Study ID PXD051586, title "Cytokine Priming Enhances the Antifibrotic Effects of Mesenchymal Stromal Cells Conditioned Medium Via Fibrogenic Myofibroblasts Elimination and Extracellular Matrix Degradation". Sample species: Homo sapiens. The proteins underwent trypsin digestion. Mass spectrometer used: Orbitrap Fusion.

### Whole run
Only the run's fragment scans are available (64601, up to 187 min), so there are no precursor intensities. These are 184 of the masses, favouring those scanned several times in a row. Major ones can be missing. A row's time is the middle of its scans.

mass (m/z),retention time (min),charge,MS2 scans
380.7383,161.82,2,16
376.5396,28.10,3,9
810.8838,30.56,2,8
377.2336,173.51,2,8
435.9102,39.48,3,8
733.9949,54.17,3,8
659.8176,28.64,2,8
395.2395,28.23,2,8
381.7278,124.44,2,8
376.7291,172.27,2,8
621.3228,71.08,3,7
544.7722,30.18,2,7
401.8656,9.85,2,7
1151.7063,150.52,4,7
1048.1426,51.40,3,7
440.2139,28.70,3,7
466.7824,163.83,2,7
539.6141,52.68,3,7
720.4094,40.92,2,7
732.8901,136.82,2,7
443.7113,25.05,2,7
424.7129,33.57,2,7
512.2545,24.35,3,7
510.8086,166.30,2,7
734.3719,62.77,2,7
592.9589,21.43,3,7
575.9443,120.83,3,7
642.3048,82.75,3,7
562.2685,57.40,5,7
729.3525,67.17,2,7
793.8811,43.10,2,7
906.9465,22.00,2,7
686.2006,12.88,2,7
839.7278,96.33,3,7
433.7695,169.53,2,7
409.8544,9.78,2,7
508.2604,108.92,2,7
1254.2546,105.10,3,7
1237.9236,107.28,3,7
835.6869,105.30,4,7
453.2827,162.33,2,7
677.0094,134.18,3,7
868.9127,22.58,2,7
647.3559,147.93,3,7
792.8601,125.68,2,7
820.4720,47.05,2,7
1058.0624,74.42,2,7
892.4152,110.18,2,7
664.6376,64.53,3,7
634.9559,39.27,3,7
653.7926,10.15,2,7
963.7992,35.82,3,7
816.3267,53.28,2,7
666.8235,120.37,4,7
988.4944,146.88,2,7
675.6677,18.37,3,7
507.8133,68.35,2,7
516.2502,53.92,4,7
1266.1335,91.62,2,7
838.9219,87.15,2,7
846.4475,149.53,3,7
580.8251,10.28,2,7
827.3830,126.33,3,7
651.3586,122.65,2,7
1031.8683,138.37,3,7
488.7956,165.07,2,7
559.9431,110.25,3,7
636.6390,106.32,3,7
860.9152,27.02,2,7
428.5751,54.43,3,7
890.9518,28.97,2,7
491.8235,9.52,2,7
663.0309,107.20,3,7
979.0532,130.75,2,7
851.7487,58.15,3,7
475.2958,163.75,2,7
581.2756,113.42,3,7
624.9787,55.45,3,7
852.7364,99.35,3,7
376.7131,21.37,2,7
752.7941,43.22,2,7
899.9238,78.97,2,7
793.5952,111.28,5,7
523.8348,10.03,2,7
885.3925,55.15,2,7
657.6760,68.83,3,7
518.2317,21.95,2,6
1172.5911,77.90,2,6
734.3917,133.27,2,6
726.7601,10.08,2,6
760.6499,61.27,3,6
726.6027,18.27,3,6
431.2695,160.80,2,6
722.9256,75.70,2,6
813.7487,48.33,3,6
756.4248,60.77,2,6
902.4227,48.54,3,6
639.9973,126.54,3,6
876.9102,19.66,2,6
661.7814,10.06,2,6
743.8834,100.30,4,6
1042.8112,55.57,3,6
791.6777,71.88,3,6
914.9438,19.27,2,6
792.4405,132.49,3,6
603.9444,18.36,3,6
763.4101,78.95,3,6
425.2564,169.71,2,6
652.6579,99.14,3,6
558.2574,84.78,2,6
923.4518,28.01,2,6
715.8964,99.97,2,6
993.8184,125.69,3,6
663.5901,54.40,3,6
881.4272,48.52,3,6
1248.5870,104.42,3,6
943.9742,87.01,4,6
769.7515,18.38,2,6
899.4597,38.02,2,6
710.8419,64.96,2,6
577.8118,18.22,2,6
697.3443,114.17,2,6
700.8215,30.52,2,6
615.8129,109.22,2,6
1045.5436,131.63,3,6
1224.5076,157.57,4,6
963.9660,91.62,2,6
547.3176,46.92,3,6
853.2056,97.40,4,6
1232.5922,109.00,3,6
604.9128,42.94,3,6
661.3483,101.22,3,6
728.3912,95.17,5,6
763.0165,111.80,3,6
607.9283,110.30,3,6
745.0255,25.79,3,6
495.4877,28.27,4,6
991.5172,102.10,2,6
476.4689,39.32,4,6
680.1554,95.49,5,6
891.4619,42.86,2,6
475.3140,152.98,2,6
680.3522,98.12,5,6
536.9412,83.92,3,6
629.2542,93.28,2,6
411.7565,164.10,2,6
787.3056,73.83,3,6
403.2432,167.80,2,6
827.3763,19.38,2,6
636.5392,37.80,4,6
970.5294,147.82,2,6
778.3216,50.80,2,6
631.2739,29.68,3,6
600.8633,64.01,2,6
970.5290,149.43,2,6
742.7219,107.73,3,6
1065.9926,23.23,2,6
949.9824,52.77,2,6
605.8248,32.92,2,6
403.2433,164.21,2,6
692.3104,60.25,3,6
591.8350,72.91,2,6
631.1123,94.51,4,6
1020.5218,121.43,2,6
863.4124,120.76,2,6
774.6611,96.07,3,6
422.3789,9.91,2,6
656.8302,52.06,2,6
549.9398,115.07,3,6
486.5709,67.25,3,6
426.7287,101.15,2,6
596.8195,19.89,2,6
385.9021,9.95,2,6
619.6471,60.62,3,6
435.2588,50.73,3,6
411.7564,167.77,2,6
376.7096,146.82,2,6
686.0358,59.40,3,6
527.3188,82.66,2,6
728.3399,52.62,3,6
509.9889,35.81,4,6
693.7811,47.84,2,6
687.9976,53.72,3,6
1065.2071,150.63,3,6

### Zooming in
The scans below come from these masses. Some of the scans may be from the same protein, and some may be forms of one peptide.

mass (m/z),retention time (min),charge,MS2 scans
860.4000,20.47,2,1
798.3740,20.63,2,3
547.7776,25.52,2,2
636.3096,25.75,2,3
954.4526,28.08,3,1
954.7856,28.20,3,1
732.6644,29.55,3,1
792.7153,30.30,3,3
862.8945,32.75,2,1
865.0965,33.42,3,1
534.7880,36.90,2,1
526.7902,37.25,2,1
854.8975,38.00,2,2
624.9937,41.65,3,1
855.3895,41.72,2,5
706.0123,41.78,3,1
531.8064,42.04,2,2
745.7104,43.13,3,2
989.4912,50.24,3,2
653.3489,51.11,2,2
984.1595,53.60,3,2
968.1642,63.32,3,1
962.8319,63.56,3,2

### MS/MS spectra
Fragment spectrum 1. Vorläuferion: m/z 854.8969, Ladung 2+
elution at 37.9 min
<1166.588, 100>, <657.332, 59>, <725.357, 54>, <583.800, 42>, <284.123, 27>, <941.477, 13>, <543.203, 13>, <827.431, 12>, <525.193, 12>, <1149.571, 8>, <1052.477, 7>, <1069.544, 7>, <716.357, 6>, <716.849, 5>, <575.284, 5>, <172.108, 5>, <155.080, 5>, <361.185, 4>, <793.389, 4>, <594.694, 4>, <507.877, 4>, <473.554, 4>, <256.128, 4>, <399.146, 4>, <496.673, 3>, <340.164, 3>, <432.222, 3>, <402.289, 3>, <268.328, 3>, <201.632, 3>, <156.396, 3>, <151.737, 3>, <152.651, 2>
Candidate peptides:
  DGSPGEPGANGLPGAAGER (prob. 90%)
Fragment ions: 1166.588 y13; 657.332 y7; 725.357 y16++; 583.800 y13++; 284.123 int(PGE); 941.477 y10; 543.203 b6; 827.431 y9; 525.193 b6-H2O; 1149.571 y13-NH3; 1052.477 b12; 1069.544 y12; 716.357 y16-H2O++; 716.849 y16-NH3++; 575.284 y13-NH3++; 155.080 int(PG); 361.185 y3; 340.164 int(PGAN); 432.222 y4

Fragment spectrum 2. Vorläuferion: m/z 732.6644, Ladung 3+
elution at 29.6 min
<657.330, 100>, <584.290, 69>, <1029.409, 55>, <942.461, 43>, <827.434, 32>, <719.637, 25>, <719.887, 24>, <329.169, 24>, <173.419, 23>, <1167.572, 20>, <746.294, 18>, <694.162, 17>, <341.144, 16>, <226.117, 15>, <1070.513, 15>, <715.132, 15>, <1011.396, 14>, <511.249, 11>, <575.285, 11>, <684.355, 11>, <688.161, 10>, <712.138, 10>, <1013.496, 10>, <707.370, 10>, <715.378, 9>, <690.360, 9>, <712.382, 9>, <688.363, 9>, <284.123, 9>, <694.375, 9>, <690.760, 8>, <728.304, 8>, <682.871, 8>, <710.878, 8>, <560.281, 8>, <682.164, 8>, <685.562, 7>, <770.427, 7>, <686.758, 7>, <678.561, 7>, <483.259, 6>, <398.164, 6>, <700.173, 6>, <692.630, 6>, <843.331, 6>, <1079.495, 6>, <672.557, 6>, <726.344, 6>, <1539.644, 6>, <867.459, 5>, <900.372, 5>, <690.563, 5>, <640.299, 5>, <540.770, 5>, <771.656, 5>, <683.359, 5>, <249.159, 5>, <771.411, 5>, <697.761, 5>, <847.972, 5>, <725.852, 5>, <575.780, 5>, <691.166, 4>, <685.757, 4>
Relative to scan 1, this peptide measures about 487.19 Da heavier. The peaks in common include scan 1's y7 and y9. Moved by the same mass: that scan's b12 to 1539.644 (b17 here).
Candidate peptides:
  GEDGKDGSPGEPGAN[+0.9840]GLPGAAGER (prob. 90%)
Fragment ions: 657.330 y7; 584.290 y13++; 1029.409 b11; 942.461 y10; 827.434 y9; 329.169 y7++; 1167.572 y13; 746.294 b8; 341.144 int(GEPG); 226.117 int(PGA); 1070.513 y12; 1011.396 b11-H2O; 511.249 int(PGAN[+0.9840]GL); 575.285 y13-H2O++; 1013.496 y11; 284.123 int(PGE); 560.281 y6; 398.164 int(PGAN[+0.9840]G); 1539.644 b17; 900.372 b10; 640.299 y7-NH3; 725.852 y16++; 575.780 y13-NH3++

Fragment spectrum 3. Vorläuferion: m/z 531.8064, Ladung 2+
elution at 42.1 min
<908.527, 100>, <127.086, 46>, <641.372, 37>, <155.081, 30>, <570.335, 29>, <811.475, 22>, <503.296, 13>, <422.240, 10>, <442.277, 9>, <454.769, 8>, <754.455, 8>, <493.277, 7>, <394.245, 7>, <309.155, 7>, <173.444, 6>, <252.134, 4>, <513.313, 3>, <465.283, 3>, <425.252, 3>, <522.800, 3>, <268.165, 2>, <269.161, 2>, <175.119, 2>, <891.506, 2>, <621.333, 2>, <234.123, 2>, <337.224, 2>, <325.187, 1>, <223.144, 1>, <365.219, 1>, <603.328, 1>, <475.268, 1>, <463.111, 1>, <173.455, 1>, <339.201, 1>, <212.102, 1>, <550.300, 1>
Candidate peptides:
  GPPGLAGAPGLR (prob. 99%)
Fragment ions: 908.527 y10; 127.086 a2; 641.372 y7; 155.081 b2; 570.335 y6; 811.475 y9; 503.296 y11++; 422.240 b5; 442.277 y4; 454.769 y10++; 754.455 y8; 493.277 b6; 394.245 a5; 309.155 b4; 252.134 b3; 513.313 y5; 465.283 a6; 425.252 y4-NH3; 522.800 precursor-H2O++; 268.165 int(PGL); 175.119 y1; 891.506 y10-NH3; 621.333 b8; 234.123 b3-H2O; 365.219 int(PPGL); 603.328 b8-H2O; 475.268 b6-H2O; 339.201 int(PGLA); 550.300 b7

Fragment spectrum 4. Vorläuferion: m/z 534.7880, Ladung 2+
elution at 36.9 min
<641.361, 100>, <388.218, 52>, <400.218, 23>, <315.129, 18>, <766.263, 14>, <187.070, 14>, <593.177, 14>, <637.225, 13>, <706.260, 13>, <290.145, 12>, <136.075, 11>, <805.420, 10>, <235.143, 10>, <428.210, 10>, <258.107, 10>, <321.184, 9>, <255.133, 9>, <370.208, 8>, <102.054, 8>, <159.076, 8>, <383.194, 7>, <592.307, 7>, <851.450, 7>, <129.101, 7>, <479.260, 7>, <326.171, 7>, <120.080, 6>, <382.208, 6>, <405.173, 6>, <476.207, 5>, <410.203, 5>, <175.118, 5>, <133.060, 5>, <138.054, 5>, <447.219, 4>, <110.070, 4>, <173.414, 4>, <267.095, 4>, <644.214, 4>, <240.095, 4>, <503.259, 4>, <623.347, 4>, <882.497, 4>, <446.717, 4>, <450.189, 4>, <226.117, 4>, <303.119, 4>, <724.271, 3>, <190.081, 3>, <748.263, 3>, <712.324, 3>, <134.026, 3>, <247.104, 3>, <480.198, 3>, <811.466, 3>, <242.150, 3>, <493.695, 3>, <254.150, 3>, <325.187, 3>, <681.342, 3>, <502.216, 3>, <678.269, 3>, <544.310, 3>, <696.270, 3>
Candidate peptides:
  GEAGIPGVP[+15.9949]GAK (prob. 70%)
  another sequence or form (prob. 30%)
Fragment ions: 641.361 y7; 388.218 y4; 400.218 a5; 315.129 b4; 187.070 b2; 428.210 b5; 258.107 b3; 321.184 y7++; 370.208 y4-H2O; 102.054 Imm-E; 159.076 a2; 129.101 y1-H2O; 410.203 b5-H2O; 240.095 b3-H2O; 882.497 y10; 811.466 y9; 242.150 int(AGI); 254.150 int(PGV); 325.187 int(GIPG); 544.310 y6

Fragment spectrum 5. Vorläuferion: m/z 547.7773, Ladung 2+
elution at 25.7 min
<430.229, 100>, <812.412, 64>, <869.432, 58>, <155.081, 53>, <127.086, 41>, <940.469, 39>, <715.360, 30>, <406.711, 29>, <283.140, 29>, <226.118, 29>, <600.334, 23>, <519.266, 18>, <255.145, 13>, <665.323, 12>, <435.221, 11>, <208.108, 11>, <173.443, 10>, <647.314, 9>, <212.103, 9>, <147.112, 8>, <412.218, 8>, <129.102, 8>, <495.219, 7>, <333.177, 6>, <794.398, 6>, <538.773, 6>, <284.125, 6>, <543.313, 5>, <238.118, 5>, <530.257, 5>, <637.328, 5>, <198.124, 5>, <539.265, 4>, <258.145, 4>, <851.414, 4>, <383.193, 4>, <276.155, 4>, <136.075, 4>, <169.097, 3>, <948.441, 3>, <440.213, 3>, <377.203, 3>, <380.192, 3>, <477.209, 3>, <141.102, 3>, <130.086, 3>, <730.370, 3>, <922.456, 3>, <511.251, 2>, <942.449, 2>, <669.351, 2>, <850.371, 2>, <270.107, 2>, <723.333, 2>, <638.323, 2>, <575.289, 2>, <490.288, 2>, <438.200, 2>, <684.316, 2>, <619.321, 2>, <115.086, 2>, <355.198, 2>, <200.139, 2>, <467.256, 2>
Candidate peptides:
  GPAGPN[+0.9840]GIPGEK (prob. 99%)
Fragment ions: 430.229 y4; 812.412 y8; 869.432 y9; 155.081 b2; 127.086 a2; 940.469 y10; 715.360 y7; 406.711 y8++; 283.140 b4; 226.118 b3; 600.334 y6; 519.266 y11++; 255.145 a4; 665.323 b8; 435.221 y9++; 208.108 b3-H2O; 647.314 b8-H2O; 147.112 y1; 412.218 y4-H2O; 129.102 y1-H2O; 495.219 b6; 333.177 y3; 794.398 y8-H2O; 538.773 precursor-H2O++; 284.125 int(PGE); 543.313 y5; 637.328 a8; 198.124 a3; 539.265 precursor-NH3++; 258.145 y2-H2O; 383.193 int(PN[+0.9840]GI); 276.155 y2; 169.097 int(PA); 948.441 b11; 380.192 b5; 477.209 b6-H2O; 141.102 int(PA-CO); 130.086 y1-NH3; 922.456 y10-H2O; 270.107 int(GPN[+0.9840]); 438.200 int(PAGPN[+0.9840])

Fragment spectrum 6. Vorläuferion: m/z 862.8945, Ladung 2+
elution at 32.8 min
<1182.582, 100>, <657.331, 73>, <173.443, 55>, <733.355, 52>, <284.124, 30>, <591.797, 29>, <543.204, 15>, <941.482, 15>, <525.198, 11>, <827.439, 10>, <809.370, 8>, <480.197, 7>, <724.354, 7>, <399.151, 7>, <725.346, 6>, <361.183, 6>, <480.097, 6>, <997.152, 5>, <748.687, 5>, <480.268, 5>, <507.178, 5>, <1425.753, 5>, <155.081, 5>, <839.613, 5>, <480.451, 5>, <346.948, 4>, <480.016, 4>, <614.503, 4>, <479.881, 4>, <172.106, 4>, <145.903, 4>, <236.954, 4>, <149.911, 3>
Candidate peptides:
  DGSPGEP[+15.9949]GANGLPGAAGER (prob. 40%)
  another sequence or form (prob. 60%)
Fragment ions: 1182.582 y13; 657.331 y7; 733.355 y16++; 284.124 int(PGE); 591.797 y13++; 543.204 b6; 941.482 y10; 525.198 b6-H2O; 827.439 y9; 724.354 y16-H2O++; 361.183 y3; 155.081 int(PG)

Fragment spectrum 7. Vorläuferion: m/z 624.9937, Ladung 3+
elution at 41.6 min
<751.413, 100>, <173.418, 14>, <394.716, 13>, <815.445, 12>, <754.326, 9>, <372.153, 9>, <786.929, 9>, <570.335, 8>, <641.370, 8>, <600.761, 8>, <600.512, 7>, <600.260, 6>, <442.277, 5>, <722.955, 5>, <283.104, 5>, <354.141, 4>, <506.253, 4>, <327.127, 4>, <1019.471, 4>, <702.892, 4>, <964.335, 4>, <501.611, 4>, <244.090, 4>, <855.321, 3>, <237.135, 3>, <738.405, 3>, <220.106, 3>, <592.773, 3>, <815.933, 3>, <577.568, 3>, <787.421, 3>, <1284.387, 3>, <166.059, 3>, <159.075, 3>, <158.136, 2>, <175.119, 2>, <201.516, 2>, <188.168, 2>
Relative to scan 3, the neutral mass is about 810.36 Da heavier. Recurring here: that scan's y1, y4, y6 and y7.
Candidate peptides:
  GDAGAPGERGPPGLAGAPGLR (prob. 90%)
Fragment ions: 751.413 y16++; 815.445 y18++; 372.153 b5; 786.929 y17++; 570.335 y6; 641.370 y7; 442.277 y4; 283.104 b4-H2O; 354.141 b5-H2O; 702.892 y15++; 244.090 b3; 175.119 y1

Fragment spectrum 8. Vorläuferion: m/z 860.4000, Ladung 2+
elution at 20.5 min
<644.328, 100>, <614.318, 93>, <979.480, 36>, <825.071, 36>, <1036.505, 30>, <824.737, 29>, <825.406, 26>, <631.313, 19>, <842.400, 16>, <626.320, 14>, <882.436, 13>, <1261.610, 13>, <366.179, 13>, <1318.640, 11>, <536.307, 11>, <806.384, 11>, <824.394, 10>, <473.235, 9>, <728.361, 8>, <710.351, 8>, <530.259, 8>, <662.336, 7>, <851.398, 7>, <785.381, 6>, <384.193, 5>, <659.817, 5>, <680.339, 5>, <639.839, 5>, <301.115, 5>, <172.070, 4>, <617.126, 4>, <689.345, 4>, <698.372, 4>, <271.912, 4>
Candidate peptides:
  NGETGPQGPPGPTGPGGDK (prob. 99%)
Fragment ions: 979.480 y11; 1036.505 y12; 631.313 y7; 882.436 y10; 1261.610 y14; 1318.640 y15; 473.235 y5; 728.361 y8; 710.351 y16++; 530.259 y6; 851.398 precursor-H2O++; 785.381 y9; 384.193 y9-H2O++; 659.817 y15++; 301.115 b3; 172.070 b2

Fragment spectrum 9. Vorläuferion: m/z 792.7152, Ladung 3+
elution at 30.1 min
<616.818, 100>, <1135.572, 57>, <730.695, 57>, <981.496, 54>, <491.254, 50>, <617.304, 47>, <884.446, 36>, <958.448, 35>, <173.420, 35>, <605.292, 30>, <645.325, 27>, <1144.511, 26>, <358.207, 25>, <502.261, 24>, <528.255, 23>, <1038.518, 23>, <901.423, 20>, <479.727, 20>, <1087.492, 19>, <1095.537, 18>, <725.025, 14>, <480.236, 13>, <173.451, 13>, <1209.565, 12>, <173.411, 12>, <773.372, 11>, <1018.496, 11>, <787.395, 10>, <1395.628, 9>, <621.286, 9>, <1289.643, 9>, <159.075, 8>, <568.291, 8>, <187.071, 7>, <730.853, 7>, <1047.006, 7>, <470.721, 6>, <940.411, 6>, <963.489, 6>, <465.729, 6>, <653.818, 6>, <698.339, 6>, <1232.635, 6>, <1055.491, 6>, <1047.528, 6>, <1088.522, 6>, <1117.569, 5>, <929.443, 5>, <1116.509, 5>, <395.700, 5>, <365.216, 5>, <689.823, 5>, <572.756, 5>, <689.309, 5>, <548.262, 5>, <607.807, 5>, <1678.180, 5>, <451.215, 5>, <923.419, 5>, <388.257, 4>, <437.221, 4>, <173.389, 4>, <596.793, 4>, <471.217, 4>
Candidate peptides:
  GEPGPQGHAGAQGPPGPPGIN[+0.9840]GSPGGK (prob. 95%)
Fragment ions: 616.818 y14++; 1135.572 y13; 730.695 y25+++; 981.496 y11; 491.254 y11++; 884.446 y10; 645.325 y15++; 1144.511 b13; 358.207 y4; 502.261 y6; 1038.518 y12; 1087.492 b12; 1095.537 y25++; 1018.496 y23++; 787.395 y9; 1395.628 b16; 621.286 b14++; 1289.643 y15; 159.075 a2; 568.291 y13++; 187.071 b2; 1047.006 y24++; 963.489 y11-H2O; 698.339 y24+++; 1232.635 y14; 1117.569 y13-H2O; 1116.509 a13; 365.216 int(PPGI); 572.756 b13++; 689.309 b16-H2O++; 607.807 y14-H2O++; 471.217 b11-H2O++

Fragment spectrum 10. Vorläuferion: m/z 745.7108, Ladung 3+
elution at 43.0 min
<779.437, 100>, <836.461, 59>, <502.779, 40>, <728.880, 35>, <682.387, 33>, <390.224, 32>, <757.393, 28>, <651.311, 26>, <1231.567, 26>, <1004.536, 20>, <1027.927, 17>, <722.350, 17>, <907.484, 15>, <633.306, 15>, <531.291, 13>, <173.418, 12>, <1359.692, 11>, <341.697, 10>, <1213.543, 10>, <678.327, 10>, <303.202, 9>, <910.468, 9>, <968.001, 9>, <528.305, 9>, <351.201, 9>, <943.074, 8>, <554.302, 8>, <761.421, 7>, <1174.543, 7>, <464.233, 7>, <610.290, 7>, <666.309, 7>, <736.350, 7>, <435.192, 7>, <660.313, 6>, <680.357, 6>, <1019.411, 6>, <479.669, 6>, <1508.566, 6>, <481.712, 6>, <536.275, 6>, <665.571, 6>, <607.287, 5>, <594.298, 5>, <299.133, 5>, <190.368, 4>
Candidate peptides:
  GEGGPPGVAGPPGGSGPAGPPGPQGVK (prob. 99%)
Fragment ions: 779.437 y8; 836.461 y9; 502.779 y11++; 728.880 y17++; 682.387 y7; 390.224 y8++; 757.393 y18++; 651.311 b8; 1231.567 b16; 1004.536 y11; 722.350 b9; 907.484 y10; 633.306 b8-H2O; 531.291 y12++; 1359.692 y16; 341.697 y7++; 1213.543 b16-H2O; 303.202 y3; 910.468 y22-H2O++; 968.001 y23++; 528.305 y5; 351.201 int(PPGV); 1174.543 b15; 680.357 y16++; 299.133 int(PGGS)

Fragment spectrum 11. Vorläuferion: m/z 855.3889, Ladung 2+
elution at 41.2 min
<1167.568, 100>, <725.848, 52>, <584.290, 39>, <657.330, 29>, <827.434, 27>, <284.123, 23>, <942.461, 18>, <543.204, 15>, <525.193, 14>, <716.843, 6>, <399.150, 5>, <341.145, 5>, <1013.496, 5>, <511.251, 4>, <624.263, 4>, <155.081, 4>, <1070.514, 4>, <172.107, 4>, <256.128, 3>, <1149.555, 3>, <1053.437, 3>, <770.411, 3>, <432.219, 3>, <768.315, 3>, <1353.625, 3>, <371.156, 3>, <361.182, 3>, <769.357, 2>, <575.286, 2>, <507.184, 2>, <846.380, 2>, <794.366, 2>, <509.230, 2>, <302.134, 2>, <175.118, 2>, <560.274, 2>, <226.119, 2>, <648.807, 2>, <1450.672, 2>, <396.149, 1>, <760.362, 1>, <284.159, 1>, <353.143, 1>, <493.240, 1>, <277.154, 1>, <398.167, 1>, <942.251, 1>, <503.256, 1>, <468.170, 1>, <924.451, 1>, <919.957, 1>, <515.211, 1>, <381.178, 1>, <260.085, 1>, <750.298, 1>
Compared with scan 1, this peptide measures about 0.98 Da heavier. The peaks in common include that scan's b6, y3, y4, y7 and y9. Shifted by that mass, divided by the ion's charge: scan 1's y10 to 942.461, y12 to 1070.514, y13 to 1167.568, y13++ to 584.290, y16++ to 725.848.
Candidate peptides:
  DGSPGEPGAN[+0.9840]GLPGAAGER (prob. 99%)
Fragment ions: 1167.568 y13; 725.848 y16++; 584.290 y13++; 657.330 y7; 827.434 y9; 284.123 int(PGE); 942.461 y10; 543.204 b6; 525.193 b6-H2O; 716.843 y16-H2O++; 341.145 int(GEPG); 1013.496 y11; 511.251 int(PGAN[+0.9840]GL); 155.081 int(PG); 1070.514 y12; 1149.555 y13-H2O; 1053.437 b12; 770.411 y8; 432.219 y4; 768.315 b9; 1353.625 y15; 371.156 int(SPGE); 361.182 y3; 769.357 y17++; 575.286 y13-H2O++; 846.380 precursor-H2O++; 509.230 int(PGEPGA); 175.118 y1; 560.274 y6; 226.119 int(PGA); 648.807 y14++; 1450.672 y16; 396.149 b5-H2O; 760.362 y17-H2O++; 398.167 int(PGAN[+0.9840]G); 503.256 y5; 924.451 y10-H2O; 515.211 a6; 260.085 b3; 750.298 b9-H2O

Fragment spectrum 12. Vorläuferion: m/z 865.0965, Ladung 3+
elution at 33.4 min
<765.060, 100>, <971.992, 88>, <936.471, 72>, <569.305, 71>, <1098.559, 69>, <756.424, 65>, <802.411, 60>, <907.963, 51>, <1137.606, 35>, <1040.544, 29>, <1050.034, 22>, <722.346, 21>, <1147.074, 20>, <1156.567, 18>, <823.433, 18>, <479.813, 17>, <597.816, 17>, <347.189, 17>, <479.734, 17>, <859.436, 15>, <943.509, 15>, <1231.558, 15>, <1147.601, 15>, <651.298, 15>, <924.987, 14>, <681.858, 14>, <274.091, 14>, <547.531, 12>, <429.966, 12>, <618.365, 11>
Candidate peptides:
  GEGGPPGVAGPPGGSGPAGPP[+15.9949]GPQGVKGER (prob. 35%)
  another sequence or form (prob. 65%)
Fragment ions: 971.992 y22++; 936.471 y21++; 569.305 y11++; 1098.559 y25++; 907.963 y20++; 1137.606 y11; 1040.544 y10; 1050.034 y24++; 722.346 b9; 1147.074 y26++; 597.816 y12++; 859.436 y19++; 1231.558 b16; 651.298 b8; 681.858 y14++

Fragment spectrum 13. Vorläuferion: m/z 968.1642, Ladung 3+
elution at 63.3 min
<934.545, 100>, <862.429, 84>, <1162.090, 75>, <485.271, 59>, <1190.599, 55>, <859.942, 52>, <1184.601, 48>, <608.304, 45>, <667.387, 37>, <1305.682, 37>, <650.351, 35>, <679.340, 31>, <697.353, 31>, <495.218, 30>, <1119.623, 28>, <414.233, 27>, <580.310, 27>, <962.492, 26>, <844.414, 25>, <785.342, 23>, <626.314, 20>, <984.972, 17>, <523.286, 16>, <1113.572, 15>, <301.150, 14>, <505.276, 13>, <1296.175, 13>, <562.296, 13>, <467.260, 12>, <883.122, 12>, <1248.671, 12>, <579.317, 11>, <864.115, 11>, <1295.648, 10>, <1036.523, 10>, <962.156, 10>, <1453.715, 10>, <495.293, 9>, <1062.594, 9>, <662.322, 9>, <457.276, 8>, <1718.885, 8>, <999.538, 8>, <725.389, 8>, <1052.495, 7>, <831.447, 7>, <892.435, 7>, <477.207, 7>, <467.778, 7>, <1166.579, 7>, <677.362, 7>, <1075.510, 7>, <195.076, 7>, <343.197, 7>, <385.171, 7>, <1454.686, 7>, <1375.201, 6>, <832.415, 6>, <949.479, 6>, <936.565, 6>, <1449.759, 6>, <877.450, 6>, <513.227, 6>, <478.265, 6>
Candidate peptides: none found

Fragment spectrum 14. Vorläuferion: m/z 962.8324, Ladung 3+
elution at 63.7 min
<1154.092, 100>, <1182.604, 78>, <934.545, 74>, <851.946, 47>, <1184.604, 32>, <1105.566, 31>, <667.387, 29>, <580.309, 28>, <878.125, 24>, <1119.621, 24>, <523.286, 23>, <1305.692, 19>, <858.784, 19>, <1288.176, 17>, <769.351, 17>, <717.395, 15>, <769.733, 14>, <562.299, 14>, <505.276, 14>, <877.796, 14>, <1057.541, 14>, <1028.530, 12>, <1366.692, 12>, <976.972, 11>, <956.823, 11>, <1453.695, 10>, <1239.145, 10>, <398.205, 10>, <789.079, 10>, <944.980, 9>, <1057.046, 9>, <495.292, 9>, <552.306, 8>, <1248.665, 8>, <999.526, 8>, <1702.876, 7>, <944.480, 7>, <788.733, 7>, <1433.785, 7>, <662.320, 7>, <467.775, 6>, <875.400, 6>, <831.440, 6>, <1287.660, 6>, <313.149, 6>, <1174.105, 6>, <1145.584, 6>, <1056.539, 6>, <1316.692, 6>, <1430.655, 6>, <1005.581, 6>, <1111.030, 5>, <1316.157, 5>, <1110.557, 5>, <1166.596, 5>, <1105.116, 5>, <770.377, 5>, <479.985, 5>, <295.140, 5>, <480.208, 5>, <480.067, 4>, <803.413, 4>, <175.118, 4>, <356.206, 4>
Candidate peptides:
  GPTGPIGPPGPAGQPGDKGEGGAPGLPGIAGPR (prob. 95%)
Fragment ions: 1154.092 y26++; 1182.604 y27++; 934.545 y10; 851.946 y19++; 1184.604 b14; 1105.566 y25++; 667.387 y7; 580.309 b7; 878.125 y30+++ isotope; 1119.621 y13; 523.286 b6; 1305.692 y15; 717.395 y16++; 562.299 b7-H2O; 505.276 b6-H2O; 877.796 y30+++; 1057.541 y24++ isotope; 1028.530 y23++; 1366.692 y31++; 976.972 b23++; 956.823 precursor-H2O+++; 1453.695 b17; 1239.145 y28++; 398.205 int(PGDK); 944.980 y21++ isotope; 1057.046 y24++; 495.292 a6; 1248.665 y14; 999.526 b12; 1702.876 y19; 944.480 y21++; 1433.785 y16; 467.775 y10++; 831.440 b10; 1287.660 y29++; 313.149 b4; 1174.105 y27-NH3++; 1145.584 y26-NH3++; 1056.539 b13; 1005.581 y11; 1110.557 b26++; 1166.596 b14-H2O; 295.140 b4-H2O; 803.413 y18++; 175.118 y1

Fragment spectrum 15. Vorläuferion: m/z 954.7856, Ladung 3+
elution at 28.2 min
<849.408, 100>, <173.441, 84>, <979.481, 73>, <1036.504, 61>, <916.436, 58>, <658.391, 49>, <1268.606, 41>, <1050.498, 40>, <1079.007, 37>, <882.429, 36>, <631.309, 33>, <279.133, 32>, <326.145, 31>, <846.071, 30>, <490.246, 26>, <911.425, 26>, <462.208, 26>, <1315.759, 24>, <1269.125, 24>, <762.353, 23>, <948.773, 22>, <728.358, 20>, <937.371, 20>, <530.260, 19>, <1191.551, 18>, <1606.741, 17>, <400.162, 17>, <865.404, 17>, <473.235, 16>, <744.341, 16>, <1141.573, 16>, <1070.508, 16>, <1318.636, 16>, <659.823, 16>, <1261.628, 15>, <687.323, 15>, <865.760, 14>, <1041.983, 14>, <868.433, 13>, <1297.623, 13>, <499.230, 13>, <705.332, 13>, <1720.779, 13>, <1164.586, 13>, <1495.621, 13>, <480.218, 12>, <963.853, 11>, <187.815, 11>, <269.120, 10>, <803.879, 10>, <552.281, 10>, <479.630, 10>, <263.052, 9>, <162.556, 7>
Candidate peptides:
  GGPGGPGPQGPPGKN[+0.9840]GETGPQGPPGPTGPGGDK as its M+1 isotope (prob. 90%)
Fragment ions: 849.408 b20++; 979.481 y11; 1036.504 y12; 916.436 y20-NH3++; 1268.606 y28++; 1050.498 y23++; 1079.007 y24++; 882.429 y10; 631.309 y7; 326.145 b5; 490.246 y11++; 462.208 b7-H2O; 762.353 b10; 948.773 precursor-NH3+++; 728.358 y8; 530.260 y6; 1191.551 y26++; 865.404 y10-NH3; 473.235 y5; 744.341 b10-H2O; 1141.573 b14; 1070.508 y24-NH3++; 1318.636 y15; 659.823 y15++; 1261.628 y14; 687.323 b9-H2O; 1041.983 y23-NH3++; 705.332 b9; 1720.779 y19; 480.218 b7; 269.120 b4; 552.281 int(PPGKN[+0.9840]G)

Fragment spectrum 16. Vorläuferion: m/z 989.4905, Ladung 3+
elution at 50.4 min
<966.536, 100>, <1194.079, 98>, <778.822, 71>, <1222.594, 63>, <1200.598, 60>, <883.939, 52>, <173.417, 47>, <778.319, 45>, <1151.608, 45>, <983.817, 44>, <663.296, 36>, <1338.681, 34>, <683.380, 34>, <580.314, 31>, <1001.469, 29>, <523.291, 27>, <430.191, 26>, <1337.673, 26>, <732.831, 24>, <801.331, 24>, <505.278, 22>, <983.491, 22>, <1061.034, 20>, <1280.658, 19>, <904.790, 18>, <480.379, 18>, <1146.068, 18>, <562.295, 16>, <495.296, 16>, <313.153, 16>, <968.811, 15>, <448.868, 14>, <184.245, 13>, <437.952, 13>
Candidate peptides:
  GPTGPIGP[+15.9949]P[+15.9949]GPAGQP[+15.9949]GDKGEGGAP[+15.9949]GLP[+15.9949]GIAGPR (prob. 15%)
  GPTGPIGPP[+15.9949]GP[+15.9949]AGQP[+15.9949]GDKGEGGAP[+15.9949]GLP[+15.9949]GIAGPR (prob. 15%)
  another sequence or form (prob. 70%)
These differ only in where the modification sits.
Fragment ions, taking the likeliest candidate: 966.536 y10; 1194.079 y26++; 1222.594 y27++; 1151.608 y13; 983.817 precursor-NH3+++; 1338.681 y15 isotope; 683.380 y7; 580.314 b7; 523.291 b6; 430.191 int(DKGE); 1337.673 y15; 505.278 b6-H2O; 983.491 precursor-H2O+++; 1280.658 y14; 562.295 b7-H2O; 495.296 a6; 313.153 b4

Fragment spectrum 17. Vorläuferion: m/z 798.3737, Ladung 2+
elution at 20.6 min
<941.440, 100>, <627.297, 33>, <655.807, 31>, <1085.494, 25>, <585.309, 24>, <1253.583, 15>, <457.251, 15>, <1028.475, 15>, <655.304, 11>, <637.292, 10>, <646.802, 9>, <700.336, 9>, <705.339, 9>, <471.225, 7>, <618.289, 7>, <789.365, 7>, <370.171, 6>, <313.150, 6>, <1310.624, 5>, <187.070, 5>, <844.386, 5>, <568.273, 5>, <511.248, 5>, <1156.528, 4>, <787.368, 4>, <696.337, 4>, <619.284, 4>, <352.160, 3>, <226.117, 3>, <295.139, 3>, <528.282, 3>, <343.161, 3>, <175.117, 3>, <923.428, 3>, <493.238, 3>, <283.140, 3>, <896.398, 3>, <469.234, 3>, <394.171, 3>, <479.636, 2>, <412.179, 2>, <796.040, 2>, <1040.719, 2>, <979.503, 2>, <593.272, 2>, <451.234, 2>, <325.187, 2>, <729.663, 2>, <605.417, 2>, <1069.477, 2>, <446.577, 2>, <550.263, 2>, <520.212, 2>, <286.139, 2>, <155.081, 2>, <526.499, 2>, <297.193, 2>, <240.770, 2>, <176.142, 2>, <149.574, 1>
Candidate peptides:
  GEVGPAGSPGSN[+0.9840]GAPGQR (prob. 99%)
Fragment ions: 941.440 y10; 627.297 y14++; 655.807 y15++; 1085.494 y12; 585.309 y6; 1253.583 y14; 457.251 y4; 1028.475 y11; 655.304 b8; 637.292 b8-H2O; 646.802 y15-H2O++; 700.336 y7; 705.339 y16++; 471.225 y10++; 618.289 y14-H2O++; 789.365 precursor-H2O++; 313.150 int(PAGS); 187.070 b2; 844.386 y9; 568.273 b7; 511.248 b6; 1156.528 y13; 787.368 y8; 696.337 y16-H2O++; 226.117 int(GPA); 528.282 y5; 343.161 b4; 175.117 y1; 923.428 y10-H2O; 493.238 b6-H2O; 283.140 int(PGQ); 325.187 int(VGPA); 550.263 b7-H2O; 286.139 b3; 155.081 int(GP)

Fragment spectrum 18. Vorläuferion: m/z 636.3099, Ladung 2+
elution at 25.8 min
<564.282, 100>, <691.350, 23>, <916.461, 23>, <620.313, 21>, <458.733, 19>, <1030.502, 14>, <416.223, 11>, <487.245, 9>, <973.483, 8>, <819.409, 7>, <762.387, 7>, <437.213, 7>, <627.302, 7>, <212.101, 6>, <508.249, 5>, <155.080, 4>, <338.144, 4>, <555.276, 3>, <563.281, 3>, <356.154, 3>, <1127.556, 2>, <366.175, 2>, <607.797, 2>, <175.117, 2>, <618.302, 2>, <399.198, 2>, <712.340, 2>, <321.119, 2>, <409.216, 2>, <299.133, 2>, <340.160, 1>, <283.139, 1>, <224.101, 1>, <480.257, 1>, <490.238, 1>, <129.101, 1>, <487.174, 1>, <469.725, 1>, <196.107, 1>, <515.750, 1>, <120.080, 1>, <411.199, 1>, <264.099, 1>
Candidate peptides:
  GSPGGPGAAGFP[+15.9949]GAR (prob. 70%)
  another sequence or form (prob. 30%)
Fragment ions: 564.282 y13++; 691.350 y7; 916.461 y10; 620.313 y6; 458.733 y10++; 1030.502 y12; 416.223 y4; 487.245 y11++; 973.483 y11; 819.409 y9; 762.387 y8; 437.213 int(PGGPGA); 627.302 precursor-H2O++; 212.101 int(PGG); 155.080 int(PG); 338.144 b5-H2O; 356.154 b5; 1127.556 y13; 366.175 int(PGGPG); 607.797 y14++; 175.117 y1; 399.198 y4-NH3; 299.133 b4; 283.139 int(GPGA); 224.101 b3-H2O; 515.750 y12++; 120.080 Imm-F

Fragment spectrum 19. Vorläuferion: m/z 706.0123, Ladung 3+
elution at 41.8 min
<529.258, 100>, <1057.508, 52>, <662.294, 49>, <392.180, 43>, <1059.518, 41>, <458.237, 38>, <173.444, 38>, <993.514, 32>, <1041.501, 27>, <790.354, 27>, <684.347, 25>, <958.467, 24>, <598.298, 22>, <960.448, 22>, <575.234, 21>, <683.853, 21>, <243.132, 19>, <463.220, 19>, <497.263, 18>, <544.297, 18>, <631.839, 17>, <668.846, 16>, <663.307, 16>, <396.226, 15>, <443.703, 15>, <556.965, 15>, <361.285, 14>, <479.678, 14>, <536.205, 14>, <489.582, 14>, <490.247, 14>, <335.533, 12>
Candidate peptides:
  GAAGPPGPPGAAGTPGLQGM[+15.9949]PGER (prob. 90%)
Fragment ions: 529.258 y10++; 1057.508 y10; 662.294 y6; 1059.518 b14; 458.237 y4; 993.514 y10-CH4SO; 1041.501 b14-H2O; 790.354 y7; 684.347 b9-H2O; 958.467 b13; 598.298 y6-CH4SO; 960.448 y9; 396.226 int(PGLQ); 443.703 y8-NH3++; 490.247 b7-H2O

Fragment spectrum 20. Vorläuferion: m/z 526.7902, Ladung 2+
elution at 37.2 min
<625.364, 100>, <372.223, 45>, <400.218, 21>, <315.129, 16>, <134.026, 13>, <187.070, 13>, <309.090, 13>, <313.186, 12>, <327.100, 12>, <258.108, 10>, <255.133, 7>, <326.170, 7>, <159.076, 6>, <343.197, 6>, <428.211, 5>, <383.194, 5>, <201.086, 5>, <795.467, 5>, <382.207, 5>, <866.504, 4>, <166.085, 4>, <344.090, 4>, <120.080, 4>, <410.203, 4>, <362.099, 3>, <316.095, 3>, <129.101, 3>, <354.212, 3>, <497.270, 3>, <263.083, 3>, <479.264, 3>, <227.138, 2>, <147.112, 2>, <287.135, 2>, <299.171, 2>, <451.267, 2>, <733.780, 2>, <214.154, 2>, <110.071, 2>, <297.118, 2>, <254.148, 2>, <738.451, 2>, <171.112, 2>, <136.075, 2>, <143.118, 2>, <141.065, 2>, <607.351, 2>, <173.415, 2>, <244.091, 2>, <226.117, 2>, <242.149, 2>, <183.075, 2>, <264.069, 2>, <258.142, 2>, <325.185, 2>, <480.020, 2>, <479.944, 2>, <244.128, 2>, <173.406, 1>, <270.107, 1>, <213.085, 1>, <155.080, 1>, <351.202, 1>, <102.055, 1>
Candidate peptides:
  GEAGIPGVPGAK (prob. 99%)
Fragment ions: 625.364 y7; 372.223 y4; 400.218 a5; 315.129 b4; 187.070 b2; 313.186 y7++; 258.108 b3; 159.076 a2; 428.211 b5; 201.086 int(EA); 795.467 y9; 866.504 y10; 410.203 b5-H2O; 129.101 y1-H2O; 354.212 y4-H2O; 147.112 y1; 287.135 a4; 297.118 b4-H2O; 254.148 int(PGV); 738.451 y8; 171.112 int(GI); 143.118 int(GI-CO); 226.117 int(PGA); 242.149 int(AGI); 183.075 int(EA-H2O); 258.142 y3-NH3; 325.185 int(GIPG); 155.080 int(PG); 351.202 int(PGVP); 102.055 Imm-E

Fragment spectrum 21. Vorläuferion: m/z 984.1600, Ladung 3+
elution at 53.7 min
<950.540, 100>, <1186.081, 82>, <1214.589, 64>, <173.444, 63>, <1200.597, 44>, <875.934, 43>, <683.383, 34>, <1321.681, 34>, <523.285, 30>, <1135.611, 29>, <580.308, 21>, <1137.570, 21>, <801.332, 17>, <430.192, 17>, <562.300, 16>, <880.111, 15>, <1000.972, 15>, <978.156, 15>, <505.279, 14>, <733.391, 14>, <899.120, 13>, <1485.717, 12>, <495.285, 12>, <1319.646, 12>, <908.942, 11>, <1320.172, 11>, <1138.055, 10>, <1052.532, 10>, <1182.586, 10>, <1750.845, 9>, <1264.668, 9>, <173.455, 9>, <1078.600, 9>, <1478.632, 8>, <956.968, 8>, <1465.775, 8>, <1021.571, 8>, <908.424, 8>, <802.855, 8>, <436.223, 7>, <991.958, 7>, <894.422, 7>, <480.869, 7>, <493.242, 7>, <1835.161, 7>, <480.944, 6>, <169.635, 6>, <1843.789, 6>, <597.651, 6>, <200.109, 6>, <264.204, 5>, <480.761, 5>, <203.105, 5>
Candidate peptides: not identified

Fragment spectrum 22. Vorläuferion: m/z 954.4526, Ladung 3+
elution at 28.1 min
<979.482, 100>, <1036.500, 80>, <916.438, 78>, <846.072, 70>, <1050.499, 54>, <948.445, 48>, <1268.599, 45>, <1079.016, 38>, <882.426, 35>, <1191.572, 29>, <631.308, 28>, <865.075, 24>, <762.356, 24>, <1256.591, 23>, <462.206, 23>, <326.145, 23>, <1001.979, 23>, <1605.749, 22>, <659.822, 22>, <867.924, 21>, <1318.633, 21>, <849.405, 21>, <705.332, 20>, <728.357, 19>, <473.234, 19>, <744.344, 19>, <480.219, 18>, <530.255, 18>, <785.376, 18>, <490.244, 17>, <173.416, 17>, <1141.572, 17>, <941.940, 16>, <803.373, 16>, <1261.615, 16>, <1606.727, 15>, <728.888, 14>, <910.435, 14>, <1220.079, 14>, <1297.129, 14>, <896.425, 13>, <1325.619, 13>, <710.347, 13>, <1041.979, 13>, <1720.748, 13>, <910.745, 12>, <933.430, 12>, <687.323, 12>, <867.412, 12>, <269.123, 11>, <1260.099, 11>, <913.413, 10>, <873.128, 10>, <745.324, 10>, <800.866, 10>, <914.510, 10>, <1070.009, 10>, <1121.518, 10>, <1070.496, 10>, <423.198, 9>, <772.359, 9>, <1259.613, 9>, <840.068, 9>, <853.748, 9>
Against scan 8, the neutral mass is about 1141.55 Da heavier. Shared peaks include that scan's y9, y10, y11, y12, y14, y15, y15++ and y16++.
Candidate peptides:
  GGPGGPGPQGPPGKN[+0.9840]GETGPQGPPGPTGPGGDK (prob. 95%)
Fragment ions: 979.482 y11; 1036.500 y12; 916.438 y20-NH3++; 1050.499 y23++; 948.445 precursor-H2O+++; 1268.599 y28++; 1079.016 y24++; 882.426 y10; 1191.572 y26++; 631.308 y7; 762.356 b10; 1256.591 b15; 462.206 b7-H2O; 326.145 b5; 1001.979 y22++; 1605.749 y18; 659.822 y15++; 1318.633 y15; 849.405 b20++; 705.332 b9; 728.357 y8; 473.234 y5; 744.344 b10-H2O; 480.219 b7; 530.255 y6; 785.376 y9; 490.244 y11++; 1141.572 b14; 941.940 b22++; 803.373 y18++; 1261.615 y14; 1220.079 y27++; 1297.129 y29++; 1325.619 y30++; 710.347 y16++; 1041.979 y23-NH3++; 1720.748 y19; 933.430 b22-NH3++; 687.323 b9-H2O; 269.123 b4; 1260.099 y28-NH3++; 913.413 b21++; 745.324 b10-NH3; 800.866 b19++; 1070.009 y24-H2O++; 1070.496 y24-NH3++; 423.198 b6; 772.359 b18++; 1259.613 y28-H2O++

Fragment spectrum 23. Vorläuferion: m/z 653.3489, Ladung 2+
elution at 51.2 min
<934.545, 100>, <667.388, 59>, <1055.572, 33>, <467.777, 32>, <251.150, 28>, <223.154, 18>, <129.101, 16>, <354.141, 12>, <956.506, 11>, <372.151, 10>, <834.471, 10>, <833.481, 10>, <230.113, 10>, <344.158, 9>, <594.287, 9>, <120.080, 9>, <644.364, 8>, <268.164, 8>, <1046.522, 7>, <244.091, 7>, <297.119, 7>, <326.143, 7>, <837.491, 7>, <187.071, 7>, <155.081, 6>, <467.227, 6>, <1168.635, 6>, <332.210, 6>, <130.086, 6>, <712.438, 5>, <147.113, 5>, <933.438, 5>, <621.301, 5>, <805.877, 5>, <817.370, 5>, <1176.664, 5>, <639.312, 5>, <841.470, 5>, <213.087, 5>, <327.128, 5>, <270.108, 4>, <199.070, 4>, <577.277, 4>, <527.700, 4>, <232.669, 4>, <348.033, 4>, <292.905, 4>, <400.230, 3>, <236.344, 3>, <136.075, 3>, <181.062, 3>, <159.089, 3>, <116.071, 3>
Relative to scan 14, this peptide measures about 1580.79 Da lighter. Shared peaks include that scan's y7, y10 and y10++.
Candidate peptides:
  GEGGAPGLPGIAGPR (prob. 90%)
Fragment ions: 934.545 y10; 667.388 y7; 467.777 y10++; 354.141 b5-H2O; 372.151 b5; 344.158 a5; 268.164 int(PGL); 244.091 b3; 837.491 y9; 187.071 b2; 155.081 int(PG); 621.301 b8-H2O; 639.312 b8; 400.230 y4

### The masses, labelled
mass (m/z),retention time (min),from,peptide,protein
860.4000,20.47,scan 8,NGETGPQGPPGPTGPGGDK,COL3A1
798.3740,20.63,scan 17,GEVGPAGSPGSN[+0.9840]GAPGQR,COL3A1
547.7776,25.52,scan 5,GPAGPN[+0.9840]GIPGEK,COL3A1
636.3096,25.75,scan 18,GSPGGPGAAGFP[+15.9949]GAR (uncertain),"COL3A1, if the peptide is right"
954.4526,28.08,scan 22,GGPGGPGPQGPPGKN[+0.9840]GETGPQGPPGPTGPGGDK,COL3A1
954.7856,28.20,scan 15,GGPGGPGPQGPPGKN[+0.9840]GETGPQGPPGPTGPGGDK as its M+1 isotope,COL3A1
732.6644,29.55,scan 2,GEDGKDGSPGEPGAN[+0.9840]GLPGAAGER,COL3A1
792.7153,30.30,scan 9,GEPGPQGHAGAQGPPGPPGIN[+0.9840]GSPGGK,COL3A1
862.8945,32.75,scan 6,DGSPGEP[+15.9949]GANGLPGAAGER (only a guess),"COL3A1, if the peptide is right"
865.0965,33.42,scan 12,GEGGPPGVAGPPGGSGPAGPP[+15.9949]GPQGVKGER (only a guess),"COL3A1, if the peptide is right"
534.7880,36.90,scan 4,GEAGIPGVP[+15.9949]GAK (uncertain),"COL3A1, if the peptide is right"
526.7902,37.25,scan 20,GEAGIPGVPGAK,COL3A1
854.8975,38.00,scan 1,DGSPGEPGANGLPGAAGER,COL3A1
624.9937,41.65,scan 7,GDAGAPGERGPPGLAGAPGLR,COL3A1
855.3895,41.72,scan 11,DGSPGEPGAN[+0.9840]GLPGAAGER,COL3A1
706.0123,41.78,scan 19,GAAGPPGPPGAAGTPGLQGM[+15.9949]PGER,COL3A1
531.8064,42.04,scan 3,GPPGLAGAPGLR,COL3A1
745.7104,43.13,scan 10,GEGGPPGVAGPPGGSGPAGPPGPQGVK,COL3A1
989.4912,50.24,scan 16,GPTGPIGP[+15.9949]P[+15.9949]GPAGQP[+15.9949]GDKGEGGAP[+15.9949]GLP[+15.9949]GIAGPR (only a guess),"COL3A1, if the peptide is right"
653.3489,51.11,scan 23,GEGGAPGLPGIAGPR,COL3A1
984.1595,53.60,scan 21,unknown,-
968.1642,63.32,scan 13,unknown,-
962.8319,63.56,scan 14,GPTGPIGPPGPAGQPGDKGEGGAPGLPGIAGPR,COL3A1

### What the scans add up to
- Scans 1, 2, 3, 5, 7, 8, 9, 10, 11, 14, 15, 17, 19, 20, 22 and 23: 14 peptides of Collagen alpha-1(III) chain (COL3A1, P02461). These scans cover residues 351-395, 450-485, 492-503, 597-629, 675-695, 708-731, 762-794 and 834-860 of its 1466 residues. Scans 4, 6, 12, 16 and 18 may belong here too.